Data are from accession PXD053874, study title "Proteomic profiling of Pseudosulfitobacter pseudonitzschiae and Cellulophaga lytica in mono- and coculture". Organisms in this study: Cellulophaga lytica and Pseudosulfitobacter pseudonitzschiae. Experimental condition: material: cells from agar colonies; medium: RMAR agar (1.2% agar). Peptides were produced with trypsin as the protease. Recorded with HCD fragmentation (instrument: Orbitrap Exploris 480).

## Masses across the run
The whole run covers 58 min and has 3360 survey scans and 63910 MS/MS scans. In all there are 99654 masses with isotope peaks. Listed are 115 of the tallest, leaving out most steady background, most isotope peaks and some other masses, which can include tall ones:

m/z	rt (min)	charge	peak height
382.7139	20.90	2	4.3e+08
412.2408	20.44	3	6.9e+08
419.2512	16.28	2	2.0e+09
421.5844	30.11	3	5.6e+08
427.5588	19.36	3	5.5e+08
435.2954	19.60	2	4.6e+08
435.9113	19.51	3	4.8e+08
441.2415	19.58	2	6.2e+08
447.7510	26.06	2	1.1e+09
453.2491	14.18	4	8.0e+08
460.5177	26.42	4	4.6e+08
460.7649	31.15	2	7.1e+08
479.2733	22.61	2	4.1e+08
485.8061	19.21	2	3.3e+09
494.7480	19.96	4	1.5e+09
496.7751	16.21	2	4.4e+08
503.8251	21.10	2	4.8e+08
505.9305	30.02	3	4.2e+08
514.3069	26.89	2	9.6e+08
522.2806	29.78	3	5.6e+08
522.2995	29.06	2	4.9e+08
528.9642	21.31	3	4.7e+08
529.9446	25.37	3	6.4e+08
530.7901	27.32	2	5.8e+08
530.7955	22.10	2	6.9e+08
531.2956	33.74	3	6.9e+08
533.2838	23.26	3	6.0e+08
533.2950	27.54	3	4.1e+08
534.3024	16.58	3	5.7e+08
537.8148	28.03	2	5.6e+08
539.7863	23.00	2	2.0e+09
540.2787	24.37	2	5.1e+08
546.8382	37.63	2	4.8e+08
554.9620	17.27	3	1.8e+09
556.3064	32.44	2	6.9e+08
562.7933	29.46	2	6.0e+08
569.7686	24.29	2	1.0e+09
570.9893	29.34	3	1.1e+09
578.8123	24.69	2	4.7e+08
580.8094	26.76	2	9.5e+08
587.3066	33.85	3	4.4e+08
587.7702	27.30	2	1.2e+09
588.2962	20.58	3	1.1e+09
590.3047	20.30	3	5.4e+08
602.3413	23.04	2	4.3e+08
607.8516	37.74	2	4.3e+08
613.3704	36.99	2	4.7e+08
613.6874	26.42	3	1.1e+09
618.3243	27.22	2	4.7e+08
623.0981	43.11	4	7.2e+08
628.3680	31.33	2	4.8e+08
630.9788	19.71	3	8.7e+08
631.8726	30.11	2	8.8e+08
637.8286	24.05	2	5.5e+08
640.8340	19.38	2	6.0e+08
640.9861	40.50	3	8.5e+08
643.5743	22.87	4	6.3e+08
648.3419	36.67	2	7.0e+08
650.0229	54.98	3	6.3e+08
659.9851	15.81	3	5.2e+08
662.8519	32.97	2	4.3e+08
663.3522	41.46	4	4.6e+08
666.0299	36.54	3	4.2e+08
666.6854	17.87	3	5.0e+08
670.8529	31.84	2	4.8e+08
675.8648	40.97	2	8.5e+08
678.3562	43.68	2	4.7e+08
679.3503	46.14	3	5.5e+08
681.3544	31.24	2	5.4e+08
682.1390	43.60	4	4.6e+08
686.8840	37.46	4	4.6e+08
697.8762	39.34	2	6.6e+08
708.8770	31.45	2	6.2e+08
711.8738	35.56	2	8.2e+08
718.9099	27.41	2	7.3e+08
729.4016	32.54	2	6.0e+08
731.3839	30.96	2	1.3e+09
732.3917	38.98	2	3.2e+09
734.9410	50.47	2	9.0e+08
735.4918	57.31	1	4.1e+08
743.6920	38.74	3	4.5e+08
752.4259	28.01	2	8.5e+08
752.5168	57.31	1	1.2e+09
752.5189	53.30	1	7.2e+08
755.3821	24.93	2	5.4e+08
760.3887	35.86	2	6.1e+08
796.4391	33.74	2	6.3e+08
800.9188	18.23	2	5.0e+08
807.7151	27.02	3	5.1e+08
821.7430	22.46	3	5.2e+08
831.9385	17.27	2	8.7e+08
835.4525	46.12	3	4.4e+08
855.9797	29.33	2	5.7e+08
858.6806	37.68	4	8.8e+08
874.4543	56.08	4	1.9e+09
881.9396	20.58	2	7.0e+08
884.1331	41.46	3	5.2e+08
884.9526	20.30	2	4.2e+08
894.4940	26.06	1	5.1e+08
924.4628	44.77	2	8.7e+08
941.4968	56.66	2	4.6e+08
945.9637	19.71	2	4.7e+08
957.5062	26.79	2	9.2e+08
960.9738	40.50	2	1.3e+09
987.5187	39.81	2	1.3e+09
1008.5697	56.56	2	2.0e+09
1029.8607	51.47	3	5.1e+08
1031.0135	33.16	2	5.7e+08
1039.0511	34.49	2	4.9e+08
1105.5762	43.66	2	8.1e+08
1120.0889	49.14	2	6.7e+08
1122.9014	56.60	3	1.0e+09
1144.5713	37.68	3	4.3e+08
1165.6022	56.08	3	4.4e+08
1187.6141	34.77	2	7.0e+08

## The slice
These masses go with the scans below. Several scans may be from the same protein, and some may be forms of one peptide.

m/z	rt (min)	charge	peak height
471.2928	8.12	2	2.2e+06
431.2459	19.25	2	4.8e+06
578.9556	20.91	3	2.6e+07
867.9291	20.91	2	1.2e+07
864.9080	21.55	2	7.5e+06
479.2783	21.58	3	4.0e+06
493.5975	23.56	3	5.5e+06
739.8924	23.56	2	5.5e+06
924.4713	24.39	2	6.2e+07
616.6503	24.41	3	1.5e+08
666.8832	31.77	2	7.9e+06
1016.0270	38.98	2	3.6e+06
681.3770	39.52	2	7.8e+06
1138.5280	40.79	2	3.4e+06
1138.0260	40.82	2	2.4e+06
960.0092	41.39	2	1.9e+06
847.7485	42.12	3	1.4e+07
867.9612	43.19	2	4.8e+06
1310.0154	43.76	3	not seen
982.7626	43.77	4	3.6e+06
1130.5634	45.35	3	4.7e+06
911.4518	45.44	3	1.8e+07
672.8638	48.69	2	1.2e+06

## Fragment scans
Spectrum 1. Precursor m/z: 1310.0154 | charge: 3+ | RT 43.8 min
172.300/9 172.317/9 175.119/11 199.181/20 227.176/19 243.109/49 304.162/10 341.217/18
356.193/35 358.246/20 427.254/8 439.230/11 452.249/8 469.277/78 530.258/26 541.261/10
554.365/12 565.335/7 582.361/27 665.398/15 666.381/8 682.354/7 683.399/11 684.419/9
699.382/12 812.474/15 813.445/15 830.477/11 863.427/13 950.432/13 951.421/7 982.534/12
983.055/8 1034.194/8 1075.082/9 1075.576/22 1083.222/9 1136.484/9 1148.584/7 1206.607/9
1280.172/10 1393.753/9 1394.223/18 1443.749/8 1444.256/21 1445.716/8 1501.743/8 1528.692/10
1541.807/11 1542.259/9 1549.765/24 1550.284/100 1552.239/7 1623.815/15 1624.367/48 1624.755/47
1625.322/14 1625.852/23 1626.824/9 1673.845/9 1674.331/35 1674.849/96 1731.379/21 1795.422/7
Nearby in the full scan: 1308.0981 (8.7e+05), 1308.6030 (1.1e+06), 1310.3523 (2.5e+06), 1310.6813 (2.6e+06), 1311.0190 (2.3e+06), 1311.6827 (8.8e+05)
Interpretation: IINQITFPDTGAVFFDGEPLKPEHIATIGYLPEER
Match confidence: 0.90
Protein: ABC transporter related protein (Celly_0332, F0RHQ8)
Peak annotations:
175.119: y1 +R
304.162: y2 +E
530.258: y4 +PE
863.427: y7 +GYL
1148.584: y10 +ATI
1075.082: y19^2
1443.749: y26^2
1549.765: y28^2 +PD
1673.845: y30^2 +TF
227.176: b2 +II
341.217: b3 +N
469.277: b4 +Q
582.361: b5 +I
683.399: b6 +T
830.477: b7 +F
452.249: b4-17
565.335: b5-17
665.398: b6-18
666.381: b6-17
812.474: b7-18
813.445: b7-17
199.181: a2
554.365: a5
356.193: internal INQ
541.261: internal PDTGAV
1444.256: y26^2 13C

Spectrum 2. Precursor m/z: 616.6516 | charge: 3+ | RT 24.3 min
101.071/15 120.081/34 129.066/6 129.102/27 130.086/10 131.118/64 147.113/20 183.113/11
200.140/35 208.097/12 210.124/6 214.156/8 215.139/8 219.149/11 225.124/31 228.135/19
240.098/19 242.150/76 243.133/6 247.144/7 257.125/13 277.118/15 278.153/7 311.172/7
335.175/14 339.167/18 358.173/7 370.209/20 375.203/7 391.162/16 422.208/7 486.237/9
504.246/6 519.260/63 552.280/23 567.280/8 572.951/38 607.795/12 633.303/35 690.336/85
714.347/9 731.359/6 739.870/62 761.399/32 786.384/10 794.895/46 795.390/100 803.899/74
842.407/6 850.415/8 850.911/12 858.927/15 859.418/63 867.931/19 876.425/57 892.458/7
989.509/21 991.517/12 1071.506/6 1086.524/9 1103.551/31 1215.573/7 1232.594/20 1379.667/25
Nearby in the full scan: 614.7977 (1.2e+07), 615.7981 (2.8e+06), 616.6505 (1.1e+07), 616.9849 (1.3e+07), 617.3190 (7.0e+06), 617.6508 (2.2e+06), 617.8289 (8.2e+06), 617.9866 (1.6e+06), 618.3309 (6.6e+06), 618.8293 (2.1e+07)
Interpretation: IQQVFENIDKNPSGMK
Match confidence: 0.99
Protein: L-threonine 3-dehydrogenase (Celly_0408, F0RIB7)
Peak annotations:
147.113: y1 +K
278.153: y2 +M
335.175: y3 +G
422.208: y4 +S
519.260: y5 +P
633.303: y6 +N
761.399: y7 +K
876.425: y8 +D
989.509: y9 +I
1103.551: y10 +N
552.280: y10^2
1232.594: y11 +E
1379.667: y12 +F
690.336: y12^2
739.870: y13^2 +V
803.899: y14^2 +Q
867.931: y15^2 +Q
242.150: b2 +IQ
370.209: b3 +Q
129.102: y1-18
130.086: y1-17
1086.524: y10-17
1215.573: y11-17
607.795: y11-18^2
731.359: y13-17^2
794.895: y14-18^2
795.390: y14-17^2
858.927: y15-18^2
225.124: b2-17
842.407: b7-17
214.156: a2
200.140: internal QV-28
219.149: internal VF-28
228.135: internal QV
247.144: internal VF
257.125: internal QQ
277.118: internal FE
358.173: internal DKN
375.203: internal QVF
391.162: internal FEN
504.246: internal QVFE
101.071: immonium Q
120.081: immonium F

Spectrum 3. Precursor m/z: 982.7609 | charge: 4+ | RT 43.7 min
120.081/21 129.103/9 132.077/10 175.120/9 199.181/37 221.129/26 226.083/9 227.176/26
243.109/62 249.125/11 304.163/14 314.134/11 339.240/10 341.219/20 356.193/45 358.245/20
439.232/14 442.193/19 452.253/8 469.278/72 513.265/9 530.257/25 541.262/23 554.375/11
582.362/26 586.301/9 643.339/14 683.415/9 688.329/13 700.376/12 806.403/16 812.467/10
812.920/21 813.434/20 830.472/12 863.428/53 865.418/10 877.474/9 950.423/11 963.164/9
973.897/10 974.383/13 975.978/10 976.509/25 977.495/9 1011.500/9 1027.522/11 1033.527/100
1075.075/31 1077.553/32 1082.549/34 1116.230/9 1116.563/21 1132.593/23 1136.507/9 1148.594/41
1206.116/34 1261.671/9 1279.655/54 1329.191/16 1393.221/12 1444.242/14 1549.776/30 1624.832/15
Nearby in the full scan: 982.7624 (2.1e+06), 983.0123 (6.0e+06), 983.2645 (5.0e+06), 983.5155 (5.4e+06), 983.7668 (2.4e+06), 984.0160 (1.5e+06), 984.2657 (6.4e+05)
Same neutral mass as scan 1, at another charge and at about the same time. Recurring here: that scan's b7, y1, y2, y4, y7, y10, y19^2 and y28^2.
Interpretation: IINQITFPDTGAVFFDGEPLKPEHIATIGYLPEER
Match confidence: 0.99
Protein: ABC transporter related protein (Celly_0332, F0RHQ8)
Peak annotations:
175.120: y1 +R
304.163: y2 +E
530.257: y4 +PE
643.339: y5 +L
806.403: y6 +Y
863.428: y7 +G
976.509: y8 +I
1077.553: y9 +T
1148.594: y10 +A
1261.671: y11 +I
1624.832: y14 +PEH
812.920: y14^2
1075.075: y19^2
1132.593: y20^2 +D
1206.116: y21^2 +F
1279.655: y22^2 +F
1329.191: y23^2 +V
1393.221: y25^2 +GA
1549.776: y28^2 +PDT
1033.527: y28^3
1082.549: y29^3 +F
1116.230: y30^3 +T
227.176: b2 +II
341.219: b3 +N
469.278: b4 +Q
582.362: b5 +I
683.415: b6 +T
830.472: b7 +F
452.253: b4-17
812.467: b7-18
199.181: a2
221.129: internal TF-28
243.109: internal NQ
249.125: internal TF
314.134: internal PDT
339.240: internal PLK
356.193: internal INQ
442.193: internal PDTGA
541.262: internal PDTGAV
120.081: immonium F
1116.563: y30^3 13C

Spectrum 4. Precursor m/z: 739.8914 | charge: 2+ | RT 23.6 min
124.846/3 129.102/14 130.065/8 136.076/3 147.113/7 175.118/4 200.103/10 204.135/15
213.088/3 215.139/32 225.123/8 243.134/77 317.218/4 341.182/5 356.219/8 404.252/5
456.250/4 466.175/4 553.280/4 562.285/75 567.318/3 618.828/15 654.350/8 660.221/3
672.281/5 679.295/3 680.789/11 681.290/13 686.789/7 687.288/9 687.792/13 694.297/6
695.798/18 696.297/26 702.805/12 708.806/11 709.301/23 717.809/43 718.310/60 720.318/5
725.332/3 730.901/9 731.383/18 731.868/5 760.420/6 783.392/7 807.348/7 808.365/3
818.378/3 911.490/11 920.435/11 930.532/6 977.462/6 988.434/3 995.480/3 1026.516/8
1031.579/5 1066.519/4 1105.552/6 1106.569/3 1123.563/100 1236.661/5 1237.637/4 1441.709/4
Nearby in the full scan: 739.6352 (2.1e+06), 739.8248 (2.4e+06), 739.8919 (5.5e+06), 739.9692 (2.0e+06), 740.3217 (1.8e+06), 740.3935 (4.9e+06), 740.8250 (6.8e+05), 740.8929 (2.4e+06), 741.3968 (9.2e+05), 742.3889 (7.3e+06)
Interpretation: ELIPDKESYSLGK
Match confidence: 0.99
Protein: DNA polymerase III, epsilon subunit (Celly_3280, F0RF80)
Peak annotations:
147.113: y1 +K
204.135: y2 +G
317.218: y3 +L
404.252: y4 +S
567.318: y5 +Y
654.350: y6 +S
783.392: y7 +E
911.490: y8 +K
456.250: y8^2
1026.516: y9 +D
1123.563: y10 +P
562.285: y10^2
1236.661: y11 +I
618.828: y11^2
243.134: b2 +EL
356.219: b3 +I
129.102: y1-18
1105.552: y10-18
553.280: y10-18^2
225.123: b2-18
215.139: a2
731.383: p-17^2
213.088: internal PD
341.182: internal PDK
720.318: internal PDKESY
136.076: immonium Y

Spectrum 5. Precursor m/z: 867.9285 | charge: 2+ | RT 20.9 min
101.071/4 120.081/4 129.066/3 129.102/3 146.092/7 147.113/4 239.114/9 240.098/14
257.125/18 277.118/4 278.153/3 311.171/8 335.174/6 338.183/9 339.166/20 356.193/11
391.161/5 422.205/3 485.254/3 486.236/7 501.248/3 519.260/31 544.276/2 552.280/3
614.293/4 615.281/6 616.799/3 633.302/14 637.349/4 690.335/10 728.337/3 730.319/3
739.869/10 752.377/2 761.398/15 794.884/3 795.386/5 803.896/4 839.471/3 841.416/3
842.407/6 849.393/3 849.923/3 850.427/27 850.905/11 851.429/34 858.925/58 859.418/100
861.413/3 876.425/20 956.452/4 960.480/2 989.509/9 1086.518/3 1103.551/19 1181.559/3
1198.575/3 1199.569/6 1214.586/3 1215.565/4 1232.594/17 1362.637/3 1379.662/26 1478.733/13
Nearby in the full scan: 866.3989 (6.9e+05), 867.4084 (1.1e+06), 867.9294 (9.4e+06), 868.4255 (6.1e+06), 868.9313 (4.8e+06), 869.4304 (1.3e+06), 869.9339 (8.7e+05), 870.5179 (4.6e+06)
Against scan 2, the neutral mass is about 113.09 Da lighter. Recurring here: scan 2's y9, y10, y10^2, y11, y12, y12^2, y13^2 and y14^2. Shifted by that mass: that scan's b3 to 257.125 (b2 here).
Interpretation: QQVFENIDKNPSGMK
Match confidence: 0.99
Protein: L-threonine 3-dehydrogenase (Celly_0408, F0RIB7)
Peak annotations:
147.113: y1 +K
278.153: y2 +M
335.174: y3 +G
422.205: y4 +S
519.260: y5 +P
633.302: y6 +N
761.398: y7 +K
876.425: y8 +D
989.509: y9 +I
1103.551: y10 +N
552.280: y10^2
1232.594: y11 +E
616.799: y11^2
1379.662: y12 +F
690.335: y12^2
1478.733: y13 +V
739.869: y13^2
803.896: y14^2 +Q
257.125: b2 +QQ
356.193: b3 +V
129.102: y1-18
501.248: y5-18
1086.518: y10-17
1214.586: y11-18
1215.565: y11-17
1362.637: y12-17
795.386: y14-17^2
239.114: b2-18
240.098: b2-17
338.183: b3-18
339.166: b3-17
485.254: b4-18
486.236: b4-17
614.293: b5-18
615.281: b5-17
728.337: b6-18
841.416: b7-18
842.407: b7-17
956.452: b8-18
1198.575: b10-18
1199.569: b10-17
101.071: a1
858.925: p-18^2
277.118: internal FE
391.161: internal FEN
120.081: immonium F

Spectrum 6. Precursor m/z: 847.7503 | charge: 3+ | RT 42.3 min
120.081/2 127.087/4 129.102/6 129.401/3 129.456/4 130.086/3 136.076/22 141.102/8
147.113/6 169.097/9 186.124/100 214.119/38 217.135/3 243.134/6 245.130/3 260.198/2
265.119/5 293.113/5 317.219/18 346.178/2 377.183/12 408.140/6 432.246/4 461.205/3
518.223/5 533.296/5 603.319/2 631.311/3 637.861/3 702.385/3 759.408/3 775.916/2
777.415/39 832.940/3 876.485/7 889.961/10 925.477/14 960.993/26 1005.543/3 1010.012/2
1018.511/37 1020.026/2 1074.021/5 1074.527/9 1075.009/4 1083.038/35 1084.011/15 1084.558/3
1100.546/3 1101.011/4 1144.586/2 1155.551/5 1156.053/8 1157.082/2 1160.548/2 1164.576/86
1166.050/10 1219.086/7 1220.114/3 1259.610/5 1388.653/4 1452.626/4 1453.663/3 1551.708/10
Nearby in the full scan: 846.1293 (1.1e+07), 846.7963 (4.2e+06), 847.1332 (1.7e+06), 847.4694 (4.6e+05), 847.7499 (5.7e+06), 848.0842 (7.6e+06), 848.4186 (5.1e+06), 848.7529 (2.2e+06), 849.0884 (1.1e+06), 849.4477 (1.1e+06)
Interpretation: no reliable match

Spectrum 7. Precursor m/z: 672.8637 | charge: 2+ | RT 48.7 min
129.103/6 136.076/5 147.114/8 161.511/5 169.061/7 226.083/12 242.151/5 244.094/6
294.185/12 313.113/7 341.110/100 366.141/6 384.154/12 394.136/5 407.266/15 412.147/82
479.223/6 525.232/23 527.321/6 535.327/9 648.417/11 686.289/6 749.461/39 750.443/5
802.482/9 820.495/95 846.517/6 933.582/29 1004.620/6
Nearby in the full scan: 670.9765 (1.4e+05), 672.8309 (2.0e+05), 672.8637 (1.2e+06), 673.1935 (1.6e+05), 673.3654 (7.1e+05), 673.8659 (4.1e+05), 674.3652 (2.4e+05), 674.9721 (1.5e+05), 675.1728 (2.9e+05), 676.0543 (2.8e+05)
Interpretation: AN(-nh3)GDALATLQLFK
Match confidence: 0.70
Close rivals: none of these, probability 0.30
Protein: DNA polymerase III, epsilon subunit (Celly_3280, F0RF80), if the peptide is right
Peak annotations:
147.114: y1 +K
294.185: y2 +F
407.266: y3 +L
535.327: y4 +Q
648.417: y5 +L
749.461: y6 +T
820.495: y7 +A
933.582: y8 +L
1004.620: y9 +A
169.061: b2 +AN(-nh3)
226.083: b3 +G
341.110: b4 +D
412.147: b5 +A
525.232: b6 +L
129.103: y1-18
802.482: y7-18
394.136: b5-18
313.113: a4
384.154: a5
242.151: internal LQ
244.094: internal GDA

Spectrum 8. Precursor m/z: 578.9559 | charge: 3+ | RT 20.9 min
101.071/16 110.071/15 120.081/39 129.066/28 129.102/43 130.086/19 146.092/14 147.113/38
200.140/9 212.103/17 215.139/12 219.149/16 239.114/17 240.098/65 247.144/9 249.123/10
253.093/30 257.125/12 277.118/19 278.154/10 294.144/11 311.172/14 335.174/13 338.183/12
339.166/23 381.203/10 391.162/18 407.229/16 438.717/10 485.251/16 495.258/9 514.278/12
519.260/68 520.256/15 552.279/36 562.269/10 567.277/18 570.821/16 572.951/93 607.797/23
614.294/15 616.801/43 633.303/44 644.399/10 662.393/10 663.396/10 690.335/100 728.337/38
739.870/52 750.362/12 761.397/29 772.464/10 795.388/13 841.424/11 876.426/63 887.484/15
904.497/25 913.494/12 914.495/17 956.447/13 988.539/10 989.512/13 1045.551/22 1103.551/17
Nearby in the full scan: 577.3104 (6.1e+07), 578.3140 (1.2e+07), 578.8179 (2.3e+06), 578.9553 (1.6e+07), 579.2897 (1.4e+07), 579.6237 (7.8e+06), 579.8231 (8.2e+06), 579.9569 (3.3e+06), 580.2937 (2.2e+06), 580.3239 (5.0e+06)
The same neutral mass as scan 5, in a different charge state and at about the same time. Shared peaks include scan 5's y7, y8, y9, y10, y10^2, y11^2, y12^2 and y13^2.
Interpretation: QQVFENIDKNPSGMK
Match confidence: 0.99
Protein: L-threonine 3-dehydrogenase (Celly_0408, F0RIB7)
Peak annotations:
147.113: y1 +K
278.154: y2 +M
335.174: y3 +G
519.260: y5 +PS
633.303: y6 +N
761.397: y7 +K
381.203: y7^2
876.426: y8 +D
438.717: y8^2
989.512: y9 +I
495.258: y9^2
1103.551: y10 +N
552.279: y10^2
616.801: y11^2 +E
690.335: y12^2 +F
739.870: y13^2 +V
257.125: b2 +QQ
129.102: y1-18
130.086: y1-17
607.797: y11-18^2
795.388: y14-17^2
239.114: b2-18
240.098: b2-17
338.183: b3-18
339.166: b3-17
485.251: b4-18
614.294: b5-18
728.337: b6-18
841.424: b7-18
956.447: b8-18
101.071: a1
572.951: p-18^3
212.103: internal NP
219.149: internal VF-28
247.144: internal VF
249.123: internal FE-28
277.118: internal FE
391.162: internal FEN
120.081: immonium F

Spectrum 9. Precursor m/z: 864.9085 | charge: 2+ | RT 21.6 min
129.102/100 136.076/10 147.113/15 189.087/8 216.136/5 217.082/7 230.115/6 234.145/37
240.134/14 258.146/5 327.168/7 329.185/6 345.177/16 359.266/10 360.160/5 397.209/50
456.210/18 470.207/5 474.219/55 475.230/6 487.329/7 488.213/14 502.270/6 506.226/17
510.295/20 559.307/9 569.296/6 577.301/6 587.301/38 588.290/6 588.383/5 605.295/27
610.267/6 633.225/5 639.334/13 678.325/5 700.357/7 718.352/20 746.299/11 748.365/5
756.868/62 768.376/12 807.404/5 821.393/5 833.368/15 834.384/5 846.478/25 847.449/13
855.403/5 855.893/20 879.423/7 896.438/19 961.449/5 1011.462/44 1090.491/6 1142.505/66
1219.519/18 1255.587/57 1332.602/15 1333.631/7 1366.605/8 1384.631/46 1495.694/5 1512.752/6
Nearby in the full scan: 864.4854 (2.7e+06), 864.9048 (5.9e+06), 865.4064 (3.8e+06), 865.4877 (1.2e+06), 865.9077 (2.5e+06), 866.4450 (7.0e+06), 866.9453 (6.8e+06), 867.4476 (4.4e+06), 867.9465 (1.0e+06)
Interpretation: SEKELMDQEEIYSK
Match confidence: 0.99
Protein: PUR-alpha/beta/gamma DNA/RNA-binding protein (Celly_0131, F0RG06)
Peak annotations:
147.113: y1 +K
234.145: y2 +S
397.209: y3 +Y
510.295: y4 +I
639.334: y5 +E
768.376: y6 +E
896.438: y7 +Q
1011.462: y8 +D
1142.505: y9 +M
1255.587: y10 +L
1384.631: y11 +E
756.868: y12^2 +K
821.393: y13^2 +E
217.082: b2 +SE
345.177: b3 +K
474.219: b4 +E
587.301: b5 +L
718.352: b6 +M
833.368: b7 +D
1219.519: b10 +QEE
610.267: b10^2
1332.602: b11 +I
129.102: y1-18
216.136: y2-18
879.423: y7-17
1366.605: y11-18
1495.694: y12-17
748.365: y12-17^2
327.168: b3-18
456.210: b4-18
569.296: b5-18
189.087: a2
559.307: a5
855.893: p-18^2
240.134: internal EK-18
258.146: internal EK
360.160: internal LMD
502.270: internal KELM
136.076: immonium Y

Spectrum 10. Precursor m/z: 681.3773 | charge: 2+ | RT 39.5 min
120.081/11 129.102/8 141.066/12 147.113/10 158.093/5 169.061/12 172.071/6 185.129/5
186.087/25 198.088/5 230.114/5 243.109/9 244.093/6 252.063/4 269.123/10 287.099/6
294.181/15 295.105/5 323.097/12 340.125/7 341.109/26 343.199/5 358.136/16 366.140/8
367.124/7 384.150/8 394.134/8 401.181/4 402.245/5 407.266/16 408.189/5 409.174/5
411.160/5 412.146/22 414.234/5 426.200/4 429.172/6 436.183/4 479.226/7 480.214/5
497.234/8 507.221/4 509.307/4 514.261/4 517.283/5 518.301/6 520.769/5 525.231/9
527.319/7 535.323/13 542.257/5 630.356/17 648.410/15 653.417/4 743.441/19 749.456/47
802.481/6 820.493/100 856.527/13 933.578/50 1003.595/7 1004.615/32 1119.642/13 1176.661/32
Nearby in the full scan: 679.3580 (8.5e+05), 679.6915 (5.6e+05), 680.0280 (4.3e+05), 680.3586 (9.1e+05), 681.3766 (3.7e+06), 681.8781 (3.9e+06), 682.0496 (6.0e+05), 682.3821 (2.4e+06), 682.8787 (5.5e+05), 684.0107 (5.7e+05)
Interpretation: ANGDALATLQLFK
Match confidence: 0.99
Protein: DNA polymerase III, epsilon subunit (Celly_3280, F0RF80)
Peak annotations:
147.113: y1 +K
294.181: y2 +F
407.266: y3 +L
535.323: y4 +Q
648.410: y5 +L
749.456: y6 +T
820.493: y7 +A
933.578: y8 +L
1004.615: y9 +A
1119.642: y10 +D
1176.661: y11 +G
186.087: b2 +AN
243.109: b3 +G
358.136: b4 +D
429.172: b5 +A
542.257: b6 +L
129.102: y1-18
518.301: y4-17
802.481: y7-18
169.061: b2-17
340.125: b4-18
341.109: b4-17
411.160: b5-18
412.146: b5-17
525.231: b6-17
158.093: a2
401.181: a5
514.261: a6
172.071: internal NG
185.129: internal AL
244.093: internal GDA
287.099: internal NGD
343.199: internal TLQ
414.234: internal ATLQ
120.081: immonium F
Looks chimeric with: TQTKIPGQDAFIILDNIR (3+, m/z 681.72): b2 230.114, y3 402.245, y5 630.356, y6 743.441, y7 856.527, y8 1003.595

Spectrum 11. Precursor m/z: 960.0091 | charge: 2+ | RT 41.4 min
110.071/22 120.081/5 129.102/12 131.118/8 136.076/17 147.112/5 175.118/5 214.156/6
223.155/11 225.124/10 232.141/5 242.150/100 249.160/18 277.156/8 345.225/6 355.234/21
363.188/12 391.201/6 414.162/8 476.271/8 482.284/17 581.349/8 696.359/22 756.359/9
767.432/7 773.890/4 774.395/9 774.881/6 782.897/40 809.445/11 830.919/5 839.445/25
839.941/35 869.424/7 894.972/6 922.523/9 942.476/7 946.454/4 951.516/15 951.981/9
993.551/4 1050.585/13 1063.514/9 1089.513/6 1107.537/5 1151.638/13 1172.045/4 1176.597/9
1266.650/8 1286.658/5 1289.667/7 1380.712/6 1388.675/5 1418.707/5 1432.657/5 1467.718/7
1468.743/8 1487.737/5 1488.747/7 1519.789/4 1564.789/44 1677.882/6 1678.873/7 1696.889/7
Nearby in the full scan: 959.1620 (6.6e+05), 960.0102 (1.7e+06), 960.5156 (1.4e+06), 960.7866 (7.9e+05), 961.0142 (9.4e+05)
Interpretation: IQLPSNDTGALLGYLSEK
Match confidence: 0.99
Protein: ABC transporter related protein (Celly_0332, F0RHQ8)
Peak annotations:
147.112: y1 +K
363.188: y3 +SE
476.271: y4 +L
696.359: y6 +GY
809.445: y7 +L
922.523: y8 +L
993.551: y9 +A
1050.585: y10 +G
1151.638: y11 +T
1266.650: y12 +D
1380.712: y13 +N
1467.718: y14 +S
1564.789: y15 +P
782.897: y15^2
1677.882: y16 +L
839.445: y16^2
242.150: b2 +IQ
355.234: b3 +L
869.424: b8
129.102: y1-18
773.890: y15-18^2
774.395: y15-17^2
830.919: y16-17^2
225.124: b2-17
214.156: a2
249.160: internal YL-28
277.156: internal YL
414.162: internal PSND
136.076: immonium Y
839.941: y16^2 13C
1678.873: y16 13C

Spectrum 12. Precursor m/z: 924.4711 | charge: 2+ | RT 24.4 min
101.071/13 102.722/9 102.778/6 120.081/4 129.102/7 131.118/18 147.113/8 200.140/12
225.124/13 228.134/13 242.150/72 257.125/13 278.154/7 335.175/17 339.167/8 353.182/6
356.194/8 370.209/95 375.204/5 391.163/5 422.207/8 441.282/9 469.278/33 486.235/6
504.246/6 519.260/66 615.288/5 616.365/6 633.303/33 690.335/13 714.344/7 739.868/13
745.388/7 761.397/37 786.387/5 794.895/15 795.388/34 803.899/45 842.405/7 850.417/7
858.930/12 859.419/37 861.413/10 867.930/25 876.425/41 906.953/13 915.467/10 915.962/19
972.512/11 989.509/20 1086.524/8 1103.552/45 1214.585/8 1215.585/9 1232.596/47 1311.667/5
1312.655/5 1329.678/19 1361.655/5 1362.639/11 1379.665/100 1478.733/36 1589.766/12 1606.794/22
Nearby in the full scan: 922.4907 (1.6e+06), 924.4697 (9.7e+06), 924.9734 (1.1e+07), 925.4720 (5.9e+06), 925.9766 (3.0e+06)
The same neutral mass as scan 2, in a different charge state and at about the same time. Shared peaks include that scan's y9, y10, y11, y12, y12^2, y13^2, y14^2 and y15^2.
Interpretation: IQQVFENIDKNPSGMK
Match confidence: 0.99
Protein: L-threonine 3-dehydrogenase (Celly_0408, F0RIB7)
Peak annotations:
147.113: y1 +K
278.154: y2 +M
335.175: y3 +G
422.207: y4 +S
519.260: y5 +P
633.303: y6 +N
761.397: y7 +K
876.425: y8 +D
989.509: y9 +I
1103.552: y10 +N
1232.596: y11 +E
1379.665: y12 +F
690.335: y12^2
1478.733: y13 +V
739.868: y13^2
1606.794: y14 +Q
803.899: y14^2
867.930: y15^2 +Q
242.150: b2 +IQ
370.209: b3 +Q
469.278: b4 +V
745.388: b6 +FE
972.512: b8 +NI
1329.678: b11 +DKN
129.102: y1-18
615.288: y6-18
1086.524: y10-17
1214.585: y11-18
1361.655: y12-18
1362.639: y12-17
1589.766: y14-17
794.895: y14-18^2
795.388: y14-17^2
858.930: y15-18^2
225.124: b2-17
353.182: b3-17
842.405: b7-17
1311.667: b11-18
1312.655: b11-17
441.282: a4
915.467: p-18^2
915.962: p-17^2
200.140: internal QV-28
228.134: internal QV
257.125: internal QQ
356.194: internal QQV
375.204: internal QVF
391.163: internal FEN
504.246: internal QVFE
101.071: immonium Q
120.081: immonium F
1215.585: y11-18 13C

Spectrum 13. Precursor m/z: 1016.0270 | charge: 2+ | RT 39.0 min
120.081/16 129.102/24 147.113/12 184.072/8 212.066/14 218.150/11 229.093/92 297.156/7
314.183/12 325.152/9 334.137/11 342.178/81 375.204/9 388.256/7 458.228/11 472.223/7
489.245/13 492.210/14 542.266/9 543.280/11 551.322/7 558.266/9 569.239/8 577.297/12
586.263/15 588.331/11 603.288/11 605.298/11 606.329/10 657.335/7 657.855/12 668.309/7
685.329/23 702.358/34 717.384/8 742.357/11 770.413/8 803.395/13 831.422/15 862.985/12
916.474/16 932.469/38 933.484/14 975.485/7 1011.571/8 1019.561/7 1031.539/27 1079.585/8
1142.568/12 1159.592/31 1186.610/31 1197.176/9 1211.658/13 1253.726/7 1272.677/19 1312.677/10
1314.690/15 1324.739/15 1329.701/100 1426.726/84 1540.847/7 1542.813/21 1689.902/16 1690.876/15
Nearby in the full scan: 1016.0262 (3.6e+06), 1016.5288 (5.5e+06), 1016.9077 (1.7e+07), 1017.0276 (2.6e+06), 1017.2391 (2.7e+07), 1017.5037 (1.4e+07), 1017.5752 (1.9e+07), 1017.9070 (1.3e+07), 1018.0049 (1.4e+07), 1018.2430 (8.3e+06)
Interpretation: NNIFNVGLQVTNENDVLK
Match confidence: 0.99
Protein: ABC transporter related protein (Celly_0332, F0RHQ8)
Peak annotations:
147.113: y1 +K
588.331: y5
717.384: y6 +E
831.422: y7 +N
932.469: y8 +T
1031.539: y9 +V
1159.592: y10 +Q
1272.677: y11 +L
1329.701: y12 +G
1542.813: y14 +NV
229.093: b2 +NN
342.178: b3 +I
489.245: b4 +F
603.288: b5 +N
702.358: b6 +V
1314.690: b12
129.102: y1-18
1142.568: y10-17
1312.677: y12-17
212.066: b2-17
325.152: b3-17
472.223: b4-17
586.263: b5-17
685.329: b6-17
742.357: b7-17
314.183: a3
375.204: internal NIF
120.081: immonium F

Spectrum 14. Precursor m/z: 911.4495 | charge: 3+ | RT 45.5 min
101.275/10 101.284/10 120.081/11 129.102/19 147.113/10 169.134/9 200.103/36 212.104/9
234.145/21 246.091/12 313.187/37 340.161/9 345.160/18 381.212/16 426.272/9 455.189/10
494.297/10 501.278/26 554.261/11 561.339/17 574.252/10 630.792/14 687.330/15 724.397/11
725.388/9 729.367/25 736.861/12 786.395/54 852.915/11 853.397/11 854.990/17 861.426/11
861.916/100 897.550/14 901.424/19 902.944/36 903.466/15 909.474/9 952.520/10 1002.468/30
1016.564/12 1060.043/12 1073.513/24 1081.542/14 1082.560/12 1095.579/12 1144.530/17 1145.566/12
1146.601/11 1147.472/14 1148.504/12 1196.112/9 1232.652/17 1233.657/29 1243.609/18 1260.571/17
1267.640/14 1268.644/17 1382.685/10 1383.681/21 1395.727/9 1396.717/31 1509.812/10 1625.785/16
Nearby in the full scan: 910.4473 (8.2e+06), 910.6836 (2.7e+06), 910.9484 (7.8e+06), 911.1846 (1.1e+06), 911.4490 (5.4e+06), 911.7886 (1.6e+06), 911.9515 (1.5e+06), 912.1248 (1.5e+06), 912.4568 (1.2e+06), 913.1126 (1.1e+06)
Interpretation: no peptide assigned

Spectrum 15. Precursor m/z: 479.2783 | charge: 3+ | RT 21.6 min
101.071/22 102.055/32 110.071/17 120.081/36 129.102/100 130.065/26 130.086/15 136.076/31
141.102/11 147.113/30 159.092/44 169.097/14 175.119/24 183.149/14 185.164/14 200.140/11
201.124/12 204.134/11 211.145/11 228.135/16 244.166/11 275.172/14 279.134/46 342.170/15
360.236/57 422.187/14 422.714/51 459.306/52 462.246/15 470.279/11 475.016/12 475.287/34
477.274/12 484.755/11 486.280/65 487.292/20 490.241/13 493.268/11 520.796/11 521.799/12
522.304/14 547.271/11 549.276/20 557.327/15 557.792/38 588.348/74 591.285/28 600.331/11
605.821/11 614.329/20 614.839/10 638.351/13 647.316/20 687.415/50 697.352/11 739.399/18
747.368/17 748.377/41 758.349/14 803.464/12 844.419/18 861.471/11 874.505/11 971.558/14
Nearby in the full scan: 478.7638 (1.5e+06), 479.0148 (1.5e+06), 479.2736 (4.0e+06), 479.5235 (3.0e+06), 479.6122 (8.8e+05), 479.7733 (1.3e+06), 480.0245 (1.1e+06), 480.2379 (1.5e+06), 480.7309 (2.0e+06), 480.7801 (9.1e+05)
Interpretation: VKQVIETYSLAGK
Match confidence: 0.90
Protein: DNA polymerase III, epsilon subunit (Celly_3280, F0RF80)
Peak annotations:
147.113: y1 +K
204.134: y2 +G
275.172: y3 +A
475.287: y5 +SL
638.351: y6 +Y
739.399: y7 +T
129.102: y1-18
130.086: y1-17
211.145: b2-17
101.071: immonium Q
102.055: immonium E
136.076: immonium Y

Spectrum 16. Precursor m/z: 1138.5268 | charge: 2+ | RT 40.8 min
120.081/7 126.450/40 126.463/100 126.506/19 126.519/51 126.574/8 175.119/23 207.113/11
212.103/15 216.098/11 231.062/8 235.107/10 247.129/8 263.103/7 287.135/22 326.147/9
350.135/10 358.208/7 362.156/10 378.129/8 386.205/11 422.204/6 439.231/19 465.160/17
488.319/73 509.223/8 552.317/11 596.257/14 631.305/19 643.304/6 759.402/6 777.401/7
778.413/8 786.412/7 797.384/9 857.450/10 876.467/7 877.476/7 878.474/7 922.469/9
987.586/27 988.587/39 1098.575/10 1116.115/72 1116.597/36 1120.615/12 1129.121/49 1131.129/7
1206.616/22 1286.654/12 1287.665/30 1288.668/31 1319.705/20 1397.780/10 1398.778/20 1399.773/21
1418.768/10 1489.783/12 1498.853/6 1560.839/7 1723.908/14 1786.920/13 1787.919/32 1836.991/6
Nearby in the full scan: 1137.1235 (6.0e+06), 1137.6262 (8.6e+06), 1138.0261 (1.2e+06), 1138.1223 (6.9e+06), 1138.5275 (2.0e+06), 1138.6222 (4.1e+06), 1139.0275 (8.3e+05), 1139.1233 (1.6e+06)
Interpretation: TNAVQETATTNSFTNVSFDDI selected as M+1
Match confidence: 0.90
Protein: PUR-alpha/beta/gamma DNA/RNA-binding protein (Celly_0131, F0RG06)
Peak annotations:
247.129: y2 +DI
362.156: y3 +D
509.223: y4 +F
596.257: y5 +S
216.098: b2 +TN
287.135: b3 +A
386.205: b4 +V
643.304: b6 +QE
797.384: b8-18
358.208: a4
120.081: immonium F

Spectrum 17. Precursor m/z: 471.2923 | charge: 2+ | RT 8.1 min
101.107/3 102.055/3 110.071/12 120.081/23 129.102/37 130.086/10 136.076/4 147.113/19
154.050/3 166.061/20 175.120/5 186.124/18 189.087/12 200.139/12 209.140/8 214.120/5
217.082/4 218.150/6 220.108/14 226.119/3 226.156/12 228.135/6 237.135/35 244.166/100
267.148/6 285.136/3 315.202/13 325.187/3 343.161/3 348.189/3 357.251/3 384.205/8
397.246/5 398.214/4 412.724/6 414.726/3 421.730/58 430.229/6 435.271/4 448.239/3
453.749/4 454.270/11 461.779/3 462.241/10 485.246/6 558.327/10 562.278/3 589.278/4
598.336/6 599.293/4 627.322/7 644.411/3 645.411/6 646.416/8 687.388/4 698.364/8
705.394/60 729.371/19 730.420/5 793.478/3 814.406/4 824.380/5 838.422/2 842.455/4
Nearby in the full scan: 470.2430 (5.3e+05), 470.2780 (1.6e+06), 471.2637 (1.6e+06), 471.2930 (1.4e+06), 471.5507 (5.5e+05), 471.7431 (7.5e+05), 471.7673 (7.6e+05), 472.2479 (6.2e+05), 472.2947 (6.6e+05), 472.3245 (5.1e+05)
Interpretation: no peptide assigned
Several fragments fit a peptide of similar m/z: VHFKDAPK (2+, m/z 471.26): y1 147.113, b2 237.135, y2 244.166, y3 315.202, b3 384.205, y4 430.229, y5 558.327, b5 627.322, b6 698.364, y6 705.394, y7 842.455

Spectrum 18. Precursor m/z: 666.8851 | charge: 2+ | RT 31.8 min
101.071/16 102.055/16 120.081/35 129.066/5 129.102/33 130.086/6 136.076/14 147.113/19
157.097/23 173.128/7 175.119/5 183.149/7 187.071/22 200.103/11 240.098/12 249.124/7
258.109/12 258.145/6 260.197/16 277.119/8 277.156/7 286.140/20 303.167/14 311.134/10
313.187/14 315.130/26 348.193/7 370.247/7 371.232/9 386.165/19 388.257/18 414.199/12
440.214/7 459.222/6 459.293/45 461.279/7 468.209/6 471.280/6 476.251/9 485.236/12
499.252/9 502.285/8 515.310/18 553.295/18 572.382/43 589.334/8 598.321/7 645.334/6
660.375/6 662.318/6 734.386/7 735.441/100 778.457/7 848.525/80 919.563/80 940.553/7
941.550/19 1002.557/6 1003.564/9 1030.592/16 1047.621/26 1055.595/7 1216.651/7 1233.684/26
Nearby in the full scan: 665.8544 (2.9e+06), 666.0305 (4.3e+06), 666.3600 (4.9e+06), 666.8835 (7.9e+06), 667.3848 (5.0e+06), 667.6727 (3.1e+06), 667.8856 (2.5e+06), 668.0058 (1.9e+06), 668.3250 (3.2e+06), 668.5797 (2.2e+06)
Interpretation: VGEQALYLAQLK
Match confidence: 0.90
Protein: ABC transporter related protein (Celly_0332, F0RHQ8)
Peak annotations:
147.113: y1 +K
260.197: y2 +L
388.257: y3 +Q
459.293: y4 +A
572.382: y5 +L
735.441: y6 +Y
848.525: y7 +L
919.563: y8 +A
1047.621: y9 +Q
1233.684: y11 +GE
157.097: b2 +VG
286.140: b3 +E
414.199: b4 +Q
485.236: b5 +A
598.321: b6 +L
130.086: y1-17
370.247: y3-18
371.232: y3-17
1030.592: y9-17
1216.651: y11-17
468.209: b5-17
129.102: a2
258.145: a3
187.071: internal GE
200.103: internal QA
240.098: internal EQ-18
258.109: internal EQ
277.156: internal LY
313.187: internal QAL
315.130: internal GEQ
348.193: internal ALY
386.165: internal GEQA
461.279: internal ALYL
476.251: internal QALY
101.071: immonium Q
102.055: immonium E
136.076: immonium Y

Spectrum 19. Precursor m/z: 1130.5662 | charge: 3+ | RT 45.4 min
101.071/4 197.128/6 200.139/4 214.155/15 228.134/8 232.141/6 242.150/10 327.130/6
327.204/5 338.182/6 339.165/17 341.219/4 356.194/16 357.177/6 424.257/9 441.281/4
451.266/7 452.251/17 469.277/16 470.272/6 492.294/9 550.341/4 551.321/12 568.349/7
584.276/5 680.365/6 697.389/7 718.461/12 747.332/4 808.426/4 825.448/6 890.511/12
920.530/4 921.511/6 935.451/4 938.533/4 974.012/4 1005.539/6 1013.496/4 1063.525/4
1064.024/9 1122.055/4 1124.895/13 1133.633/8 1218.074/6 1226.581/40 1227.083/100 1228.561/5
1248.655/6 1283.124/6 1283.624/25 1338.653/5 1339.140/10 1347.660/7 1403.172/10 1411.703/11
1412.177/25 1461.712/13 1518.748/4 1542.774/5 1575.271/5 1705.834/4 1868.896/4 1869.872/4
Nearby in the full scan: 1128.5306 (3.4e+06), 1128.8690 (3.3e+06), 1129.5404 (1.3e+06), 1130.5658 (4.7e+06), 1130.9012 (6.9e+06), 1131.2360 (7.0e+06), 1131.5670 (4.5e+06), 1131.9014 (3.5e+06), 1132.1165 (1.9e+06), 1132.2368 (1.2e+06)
Interpretation: QINLVEQLPNDTGVYYMYDKDGDLIFLGR
Match confidence: 0.99
Protein: DNA polymerase III, epsilon subunit (Celly_3280, F0RF80)
Peak annotations:
232.141: y2 +GR
492.294: y4 +FL
718.461: y6 +LI
890.511: y8 +GD
1005.539: y9 +D
1133.633: y10 +K
1248.655: y11 +D
1542.774: y13 +MY
1705.834: y14 +Y
1868.896: y15 +Y
1063.525: y18^2 +TGV
1226.581: y21^2 +PND
1283.124: y22^2 +L
242.150: b2 +QI
356.194: b3 +N
469.277: b4 +L
568.349: b5 +V
697.389: b6 +E
825.448: b7 +Q
938.533: b8 +L
1218.074: y21-17^2
1403.172: y24-17^2
338.182: b3-18
339.165: b3-17
451.266: b4-18
452.251: b4-17
550.341: b5-18
551.321: b5-17
680.365: b6-17
808.426: b7-17
920.530: b8-18
921.511: b8-17
101.071: a1
214.155: a2
441.281: a4
1124.895: p-17^3
200.139: internal IN-28
228.134: internal IN
327.130: internal PND
327.204: internal NLV
341.219: internal INL
357.177: internal VEQ
1064.024: y18^2 13C
1227.083: y21^2 13C

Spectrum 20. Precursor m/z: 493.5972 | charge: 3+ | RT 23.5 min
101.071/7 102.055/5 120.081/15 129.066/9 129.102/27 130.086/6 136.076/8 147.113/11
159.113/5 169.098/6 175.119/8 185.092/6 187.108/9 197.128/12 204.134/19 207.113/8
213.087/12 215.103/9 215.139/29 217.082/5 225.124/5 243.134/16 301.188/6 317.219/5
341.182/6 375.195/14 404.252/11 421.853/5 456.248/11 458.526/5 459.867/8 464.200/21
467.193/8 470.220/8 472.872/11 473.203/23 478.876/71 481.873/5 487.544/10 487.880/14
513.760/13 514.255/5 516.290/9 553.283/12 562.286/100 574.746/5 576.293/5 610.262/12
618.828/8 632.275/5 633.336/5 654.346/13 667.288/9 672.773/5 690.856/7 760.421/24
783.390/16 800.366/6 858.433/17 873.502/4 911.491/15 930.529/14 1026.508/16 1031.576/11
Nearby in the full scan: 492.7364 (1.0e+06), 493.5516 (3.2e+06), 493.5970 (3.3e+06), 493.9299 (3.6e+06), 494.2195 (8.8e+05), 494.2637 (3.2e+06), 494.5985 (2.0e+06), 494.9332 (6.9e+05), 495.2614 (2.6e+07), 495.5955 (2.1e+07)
Same neutral mass as scan 4, at another charge and at about the same time. The peaks in common include that scan's y4, y6, y7, y8, y8^2, y9, y10^2 and y11^2.
Interpretation: ELIPDKESYSLGK
Match confidence: 0.99
Protein: DNA polymerase III, epsilon subunit (Celly_3280, F0RF80)
Peak annotations:
147.113: y1 +K
204.134: y2 +G
317.219: y3 +L
159.113: y3^2
404.252: y4 +S
654.346: y6 +SY
783.390: y7 +E
911.491: y8 +K
456.248: y8^2
1026.508: y9 +D
513.760: y9^2
562.286: y10^2 +P
375.195: y10^3
618.828: y11^2 +I
243.134: b2 +EL
129.102: y1-18
130.086: y1-17
187.108: y2-17
553.283: y10-18^2
225.124: b2-18
102.055: a1
215.139: a2
185.092: internal PD-28
213.087: internal PD
217.082: internal ES
341.182: internal PDK
136.076: immonium Y

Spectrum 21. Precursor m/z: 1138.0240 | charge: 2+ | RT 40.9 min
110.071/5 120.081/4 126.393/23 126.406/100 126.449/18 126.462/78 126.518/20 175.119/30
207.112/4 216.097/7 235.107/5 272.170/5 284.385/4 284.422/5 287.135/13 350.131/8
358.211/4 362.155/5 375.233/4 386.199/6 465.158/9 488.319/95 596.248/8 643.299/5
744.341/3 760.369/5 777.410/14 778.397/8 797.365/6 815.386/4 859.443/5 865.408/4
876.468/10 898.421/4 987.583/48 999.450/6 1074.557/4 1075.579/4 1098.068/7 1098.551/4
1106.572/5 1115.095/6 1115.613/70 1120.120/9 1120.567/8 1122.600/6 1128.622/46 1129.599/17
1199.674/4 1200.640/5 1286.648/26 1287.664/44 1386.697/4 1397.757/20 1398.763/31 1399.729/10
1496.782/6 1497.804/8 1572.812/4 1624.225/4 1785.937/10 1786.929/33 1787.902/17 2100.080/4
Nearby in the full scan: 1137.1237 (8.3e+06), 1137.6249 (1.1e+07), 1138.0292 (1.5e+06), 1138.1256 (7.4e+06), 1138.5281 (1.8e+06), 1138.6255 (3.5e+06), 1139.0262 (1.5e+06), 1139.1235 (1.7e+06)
Interpretation: TNAVQETATTNSFTNVSFDDI
Match confidence: 0.90
Protein: PUR-alpha/beta/gamma DNA/RNA-binding protein (Celly_0131, F0RG06)
Peak annotations:
362.155: y3 +DDI
596.248: y5 +SF
216.097: b2 +TN
287.135: b3 +A
386.199: b4 +V
643.299: b6 +QE
744.341: b7 +T
815.386: b8 +A
797.365: b8-18
898.421: b9-18
999.450: b10-18
120.081: immonium F

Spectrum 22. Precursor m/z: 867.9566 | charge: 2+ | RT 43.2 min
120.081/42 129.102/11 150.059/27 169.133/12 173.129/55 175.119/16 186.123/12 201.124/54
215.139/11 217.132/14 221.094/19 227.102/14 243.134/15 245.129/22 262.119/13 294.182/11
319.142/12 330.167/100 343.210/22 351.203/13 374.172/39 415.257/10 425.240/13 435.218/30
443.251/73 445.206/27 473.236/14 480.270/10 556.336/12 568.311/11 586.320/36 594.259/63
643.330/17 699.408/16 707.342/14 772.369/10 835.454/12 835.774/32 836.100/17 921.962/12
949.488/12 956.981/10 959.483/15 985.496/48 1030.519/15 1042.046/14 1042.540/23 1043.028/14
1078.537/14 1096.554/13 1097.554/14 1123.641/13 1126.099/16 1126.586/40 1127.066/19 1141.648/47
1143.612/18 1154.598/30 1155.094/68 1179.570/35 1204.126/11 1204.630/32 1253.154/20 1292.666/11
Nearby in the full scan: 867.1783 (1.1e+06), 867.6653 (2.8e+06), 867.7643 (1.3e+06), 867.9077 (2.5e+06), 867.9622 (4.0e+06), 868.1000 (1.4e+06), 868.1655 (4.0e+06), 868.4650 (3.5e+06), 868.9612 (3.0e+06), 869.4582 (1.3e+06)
Interpretation: SIELITENKLPFEAM
Match confidence: 0.99
Protein: L-threonine 3-dehydrogenase (Celly_0408, F0RIB7)
Peak annotations:
150.059: y1 +M
221.094: y2 +A
594.259: y5 +PFE
707.342: y6 +L
835.454: y7 +K
949.488: y8 +N
1078.537: y9 +E
1179.570: y10 +T
1292.666: y11 +I
201.124: b2 +SI
330.167: b3 +E
443.251: b4 +L
556.336: b5 +I
1141.648: b10
425.240: b4-18
1123.641: b10-18
173.129: a2
415.257: a4
215.139: internal IT
217.132: internal PF-28
243.134: internal IE
245.129: internal PF
374.172: internal PFE
445.206: internal PFEA
473.236: internal TENK
120.081: immonium F

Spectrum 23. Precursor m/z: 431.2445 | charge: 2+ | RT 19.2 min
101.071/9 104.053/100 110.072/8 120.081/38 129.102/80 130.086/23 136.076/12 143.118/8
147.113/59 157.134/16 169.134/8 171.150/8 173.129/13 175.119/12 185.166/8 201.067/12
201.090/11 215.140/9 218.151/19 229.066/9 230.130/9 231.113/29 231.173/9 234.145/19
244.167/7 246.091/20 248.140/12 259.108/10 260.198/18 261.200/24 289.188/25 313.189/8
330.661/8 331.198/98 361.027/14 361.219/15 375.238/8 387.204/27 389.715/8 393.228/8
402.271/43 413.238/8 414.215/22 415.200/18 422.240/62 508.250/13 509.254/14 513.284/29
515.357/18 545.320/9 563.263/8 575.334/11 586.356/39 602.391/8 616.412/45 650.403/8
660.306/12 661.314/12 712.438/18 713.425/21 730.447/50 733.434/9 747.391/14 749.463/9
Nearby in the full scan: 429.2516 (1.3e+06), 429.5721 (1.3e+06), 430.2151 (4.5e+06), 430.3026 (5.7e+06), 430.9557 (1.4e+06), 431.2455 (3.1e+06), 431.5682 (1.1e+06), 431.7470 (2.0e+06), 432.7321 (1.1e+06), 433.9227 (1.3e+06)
Interpretation: MNTILAAK
Match confidence: 0.90
Protein: ABC transporter related protein (Celly_0332, F0RHQ8)
Peak annotations:
147.113: y1 +K
218.151: y2 +A
289.188: y3 +A
402.271: y4 +L
515.357: y5 +I
730.447: y7 +NT
246.091: b2 +MN
129.102: y1-18
130.086: y1-17
712.438: y7-18
713.425: y7-17
229.066: b2-17
422.240: p-18^2
104.053: immonium M

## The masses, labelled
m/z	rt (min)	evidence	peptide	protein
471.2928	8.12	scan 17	unassigned	-
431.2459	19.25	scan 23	MNTILAAK	ABC transporter related protein (F0RHQ8)
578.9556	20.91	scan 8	QQVFENIDKNPSGMK	L-threonine 3-dehydrogenase (F0RIB7)
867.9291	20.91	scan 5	QQVFENIDKNPSGMK	L-threonine 3-dehydrogenase (F0RIB7)
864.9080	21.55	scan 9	SEKELMDQEEIYSK	PUR-alpha/beta/gamma DNA/RNA-binding protein (F0RG06)
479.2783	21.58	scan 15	VKQVIETYSLAGK	DNA polymerase III, epsilon subunit (F0RF80)
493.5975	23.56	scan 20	ELIPDKESYSLGK	DNA polymerase III, epsilon subunit (F0RF80)
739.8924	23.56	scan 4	ELIPDKESYSLGK	DNA polymerase III, epsilon subunit (F0RF80)
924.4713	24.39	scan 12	IQQVFENIDKNPSGMK	L-threonine 3-dehydrogenase (F0RIB7)
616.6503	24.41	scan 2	IQQVFENIDKNPSGMK	L-threonine 3-dehydrogenase (F0RIB7)
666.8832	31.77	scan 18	VGEQALYLAQLK	ABC transporter related protein (F0RHQ8)
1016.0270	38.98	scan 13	NNIFNVGLQVTNENDVLK	ABC transporter related protein (F0RHQ8)
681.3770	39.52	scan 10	ANGDALATLQLFK	DNA polymerase III, epsilon subunit (F0RF80)
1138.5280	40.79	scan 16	TNAVQETATTNSFTNVSFDDI selected as M+1	PUR-alpha/beta/gamma DNA/RNA-binding protein (F0RG06)
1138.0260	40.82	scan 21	TNAVQETATTNSFTNVSFDDI	PUR-alpha/beta/gamma DNA/RNA-binding protein (F0RG06)
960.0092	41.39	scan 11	IQLPSNDTGALLGYLSEK	ABC transporter related protein (F0RHQ8)
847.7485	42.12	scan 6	unassigned	-
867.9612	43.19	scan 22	SIELITENKLPFEAM	L-threonine 3-dehydrogenase (F0RIB7)
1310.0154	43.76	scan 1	IINQITFPDTGAVFFDGEPLKPEHIATIGYLPEER	ABC transporter related protein (F0RHQ8)
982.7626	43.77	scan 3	IINQITFPDTGAVFFDGEPLKPEHIATIGYLPEER	ABC transporter related protein (F0RHQ8)
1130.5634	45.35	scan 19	QINLVEQLPNDTGVYYMYDKDGDLIFLGR	DNA polymerase III, epsilon subunit (F0RF80)
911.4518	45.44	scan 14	unassigned	-
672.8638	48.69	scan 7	AN(-nh3)GDALATLQLFK (uncertain)	DNA polymerase III, epsilon subunit (F0RF80), if the peptide is right

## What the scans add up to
- Scans 1, 3, 11, 13, 18 and 23: 5 peptides of ABC transporter related protein (Celly_0332, F0RHQ8). These scans cover residues 1-8, 49-83, 91-102, 225-242 and 266-283 of its 309 residues.
- Scans 2, 5, 8, 12 and 22: 3 peptides of L-threonine 3-dehydrogenase (Celly_0408, F0RIB7). These scans cover residues 292-306 and 316-331 of its 338 residues.
- Scans 4, 10, 15, 19 and 20: 4 peptides of DNA polymerase III, epsilon subunit (Celly_3280, F0RF80). These scans cover residues 119-131, 146-158, 186-214 and 367-379 of its 454 residues. Scan 7 may belong here too.
- Scans 9, 16 and 21: 2 peptides of PUR-alpha/beta/gamma DNA/RNA-binding protein (Celly_0131, F0RG06). These scans cover residues 2-15 and 104-124 of its 124 residues.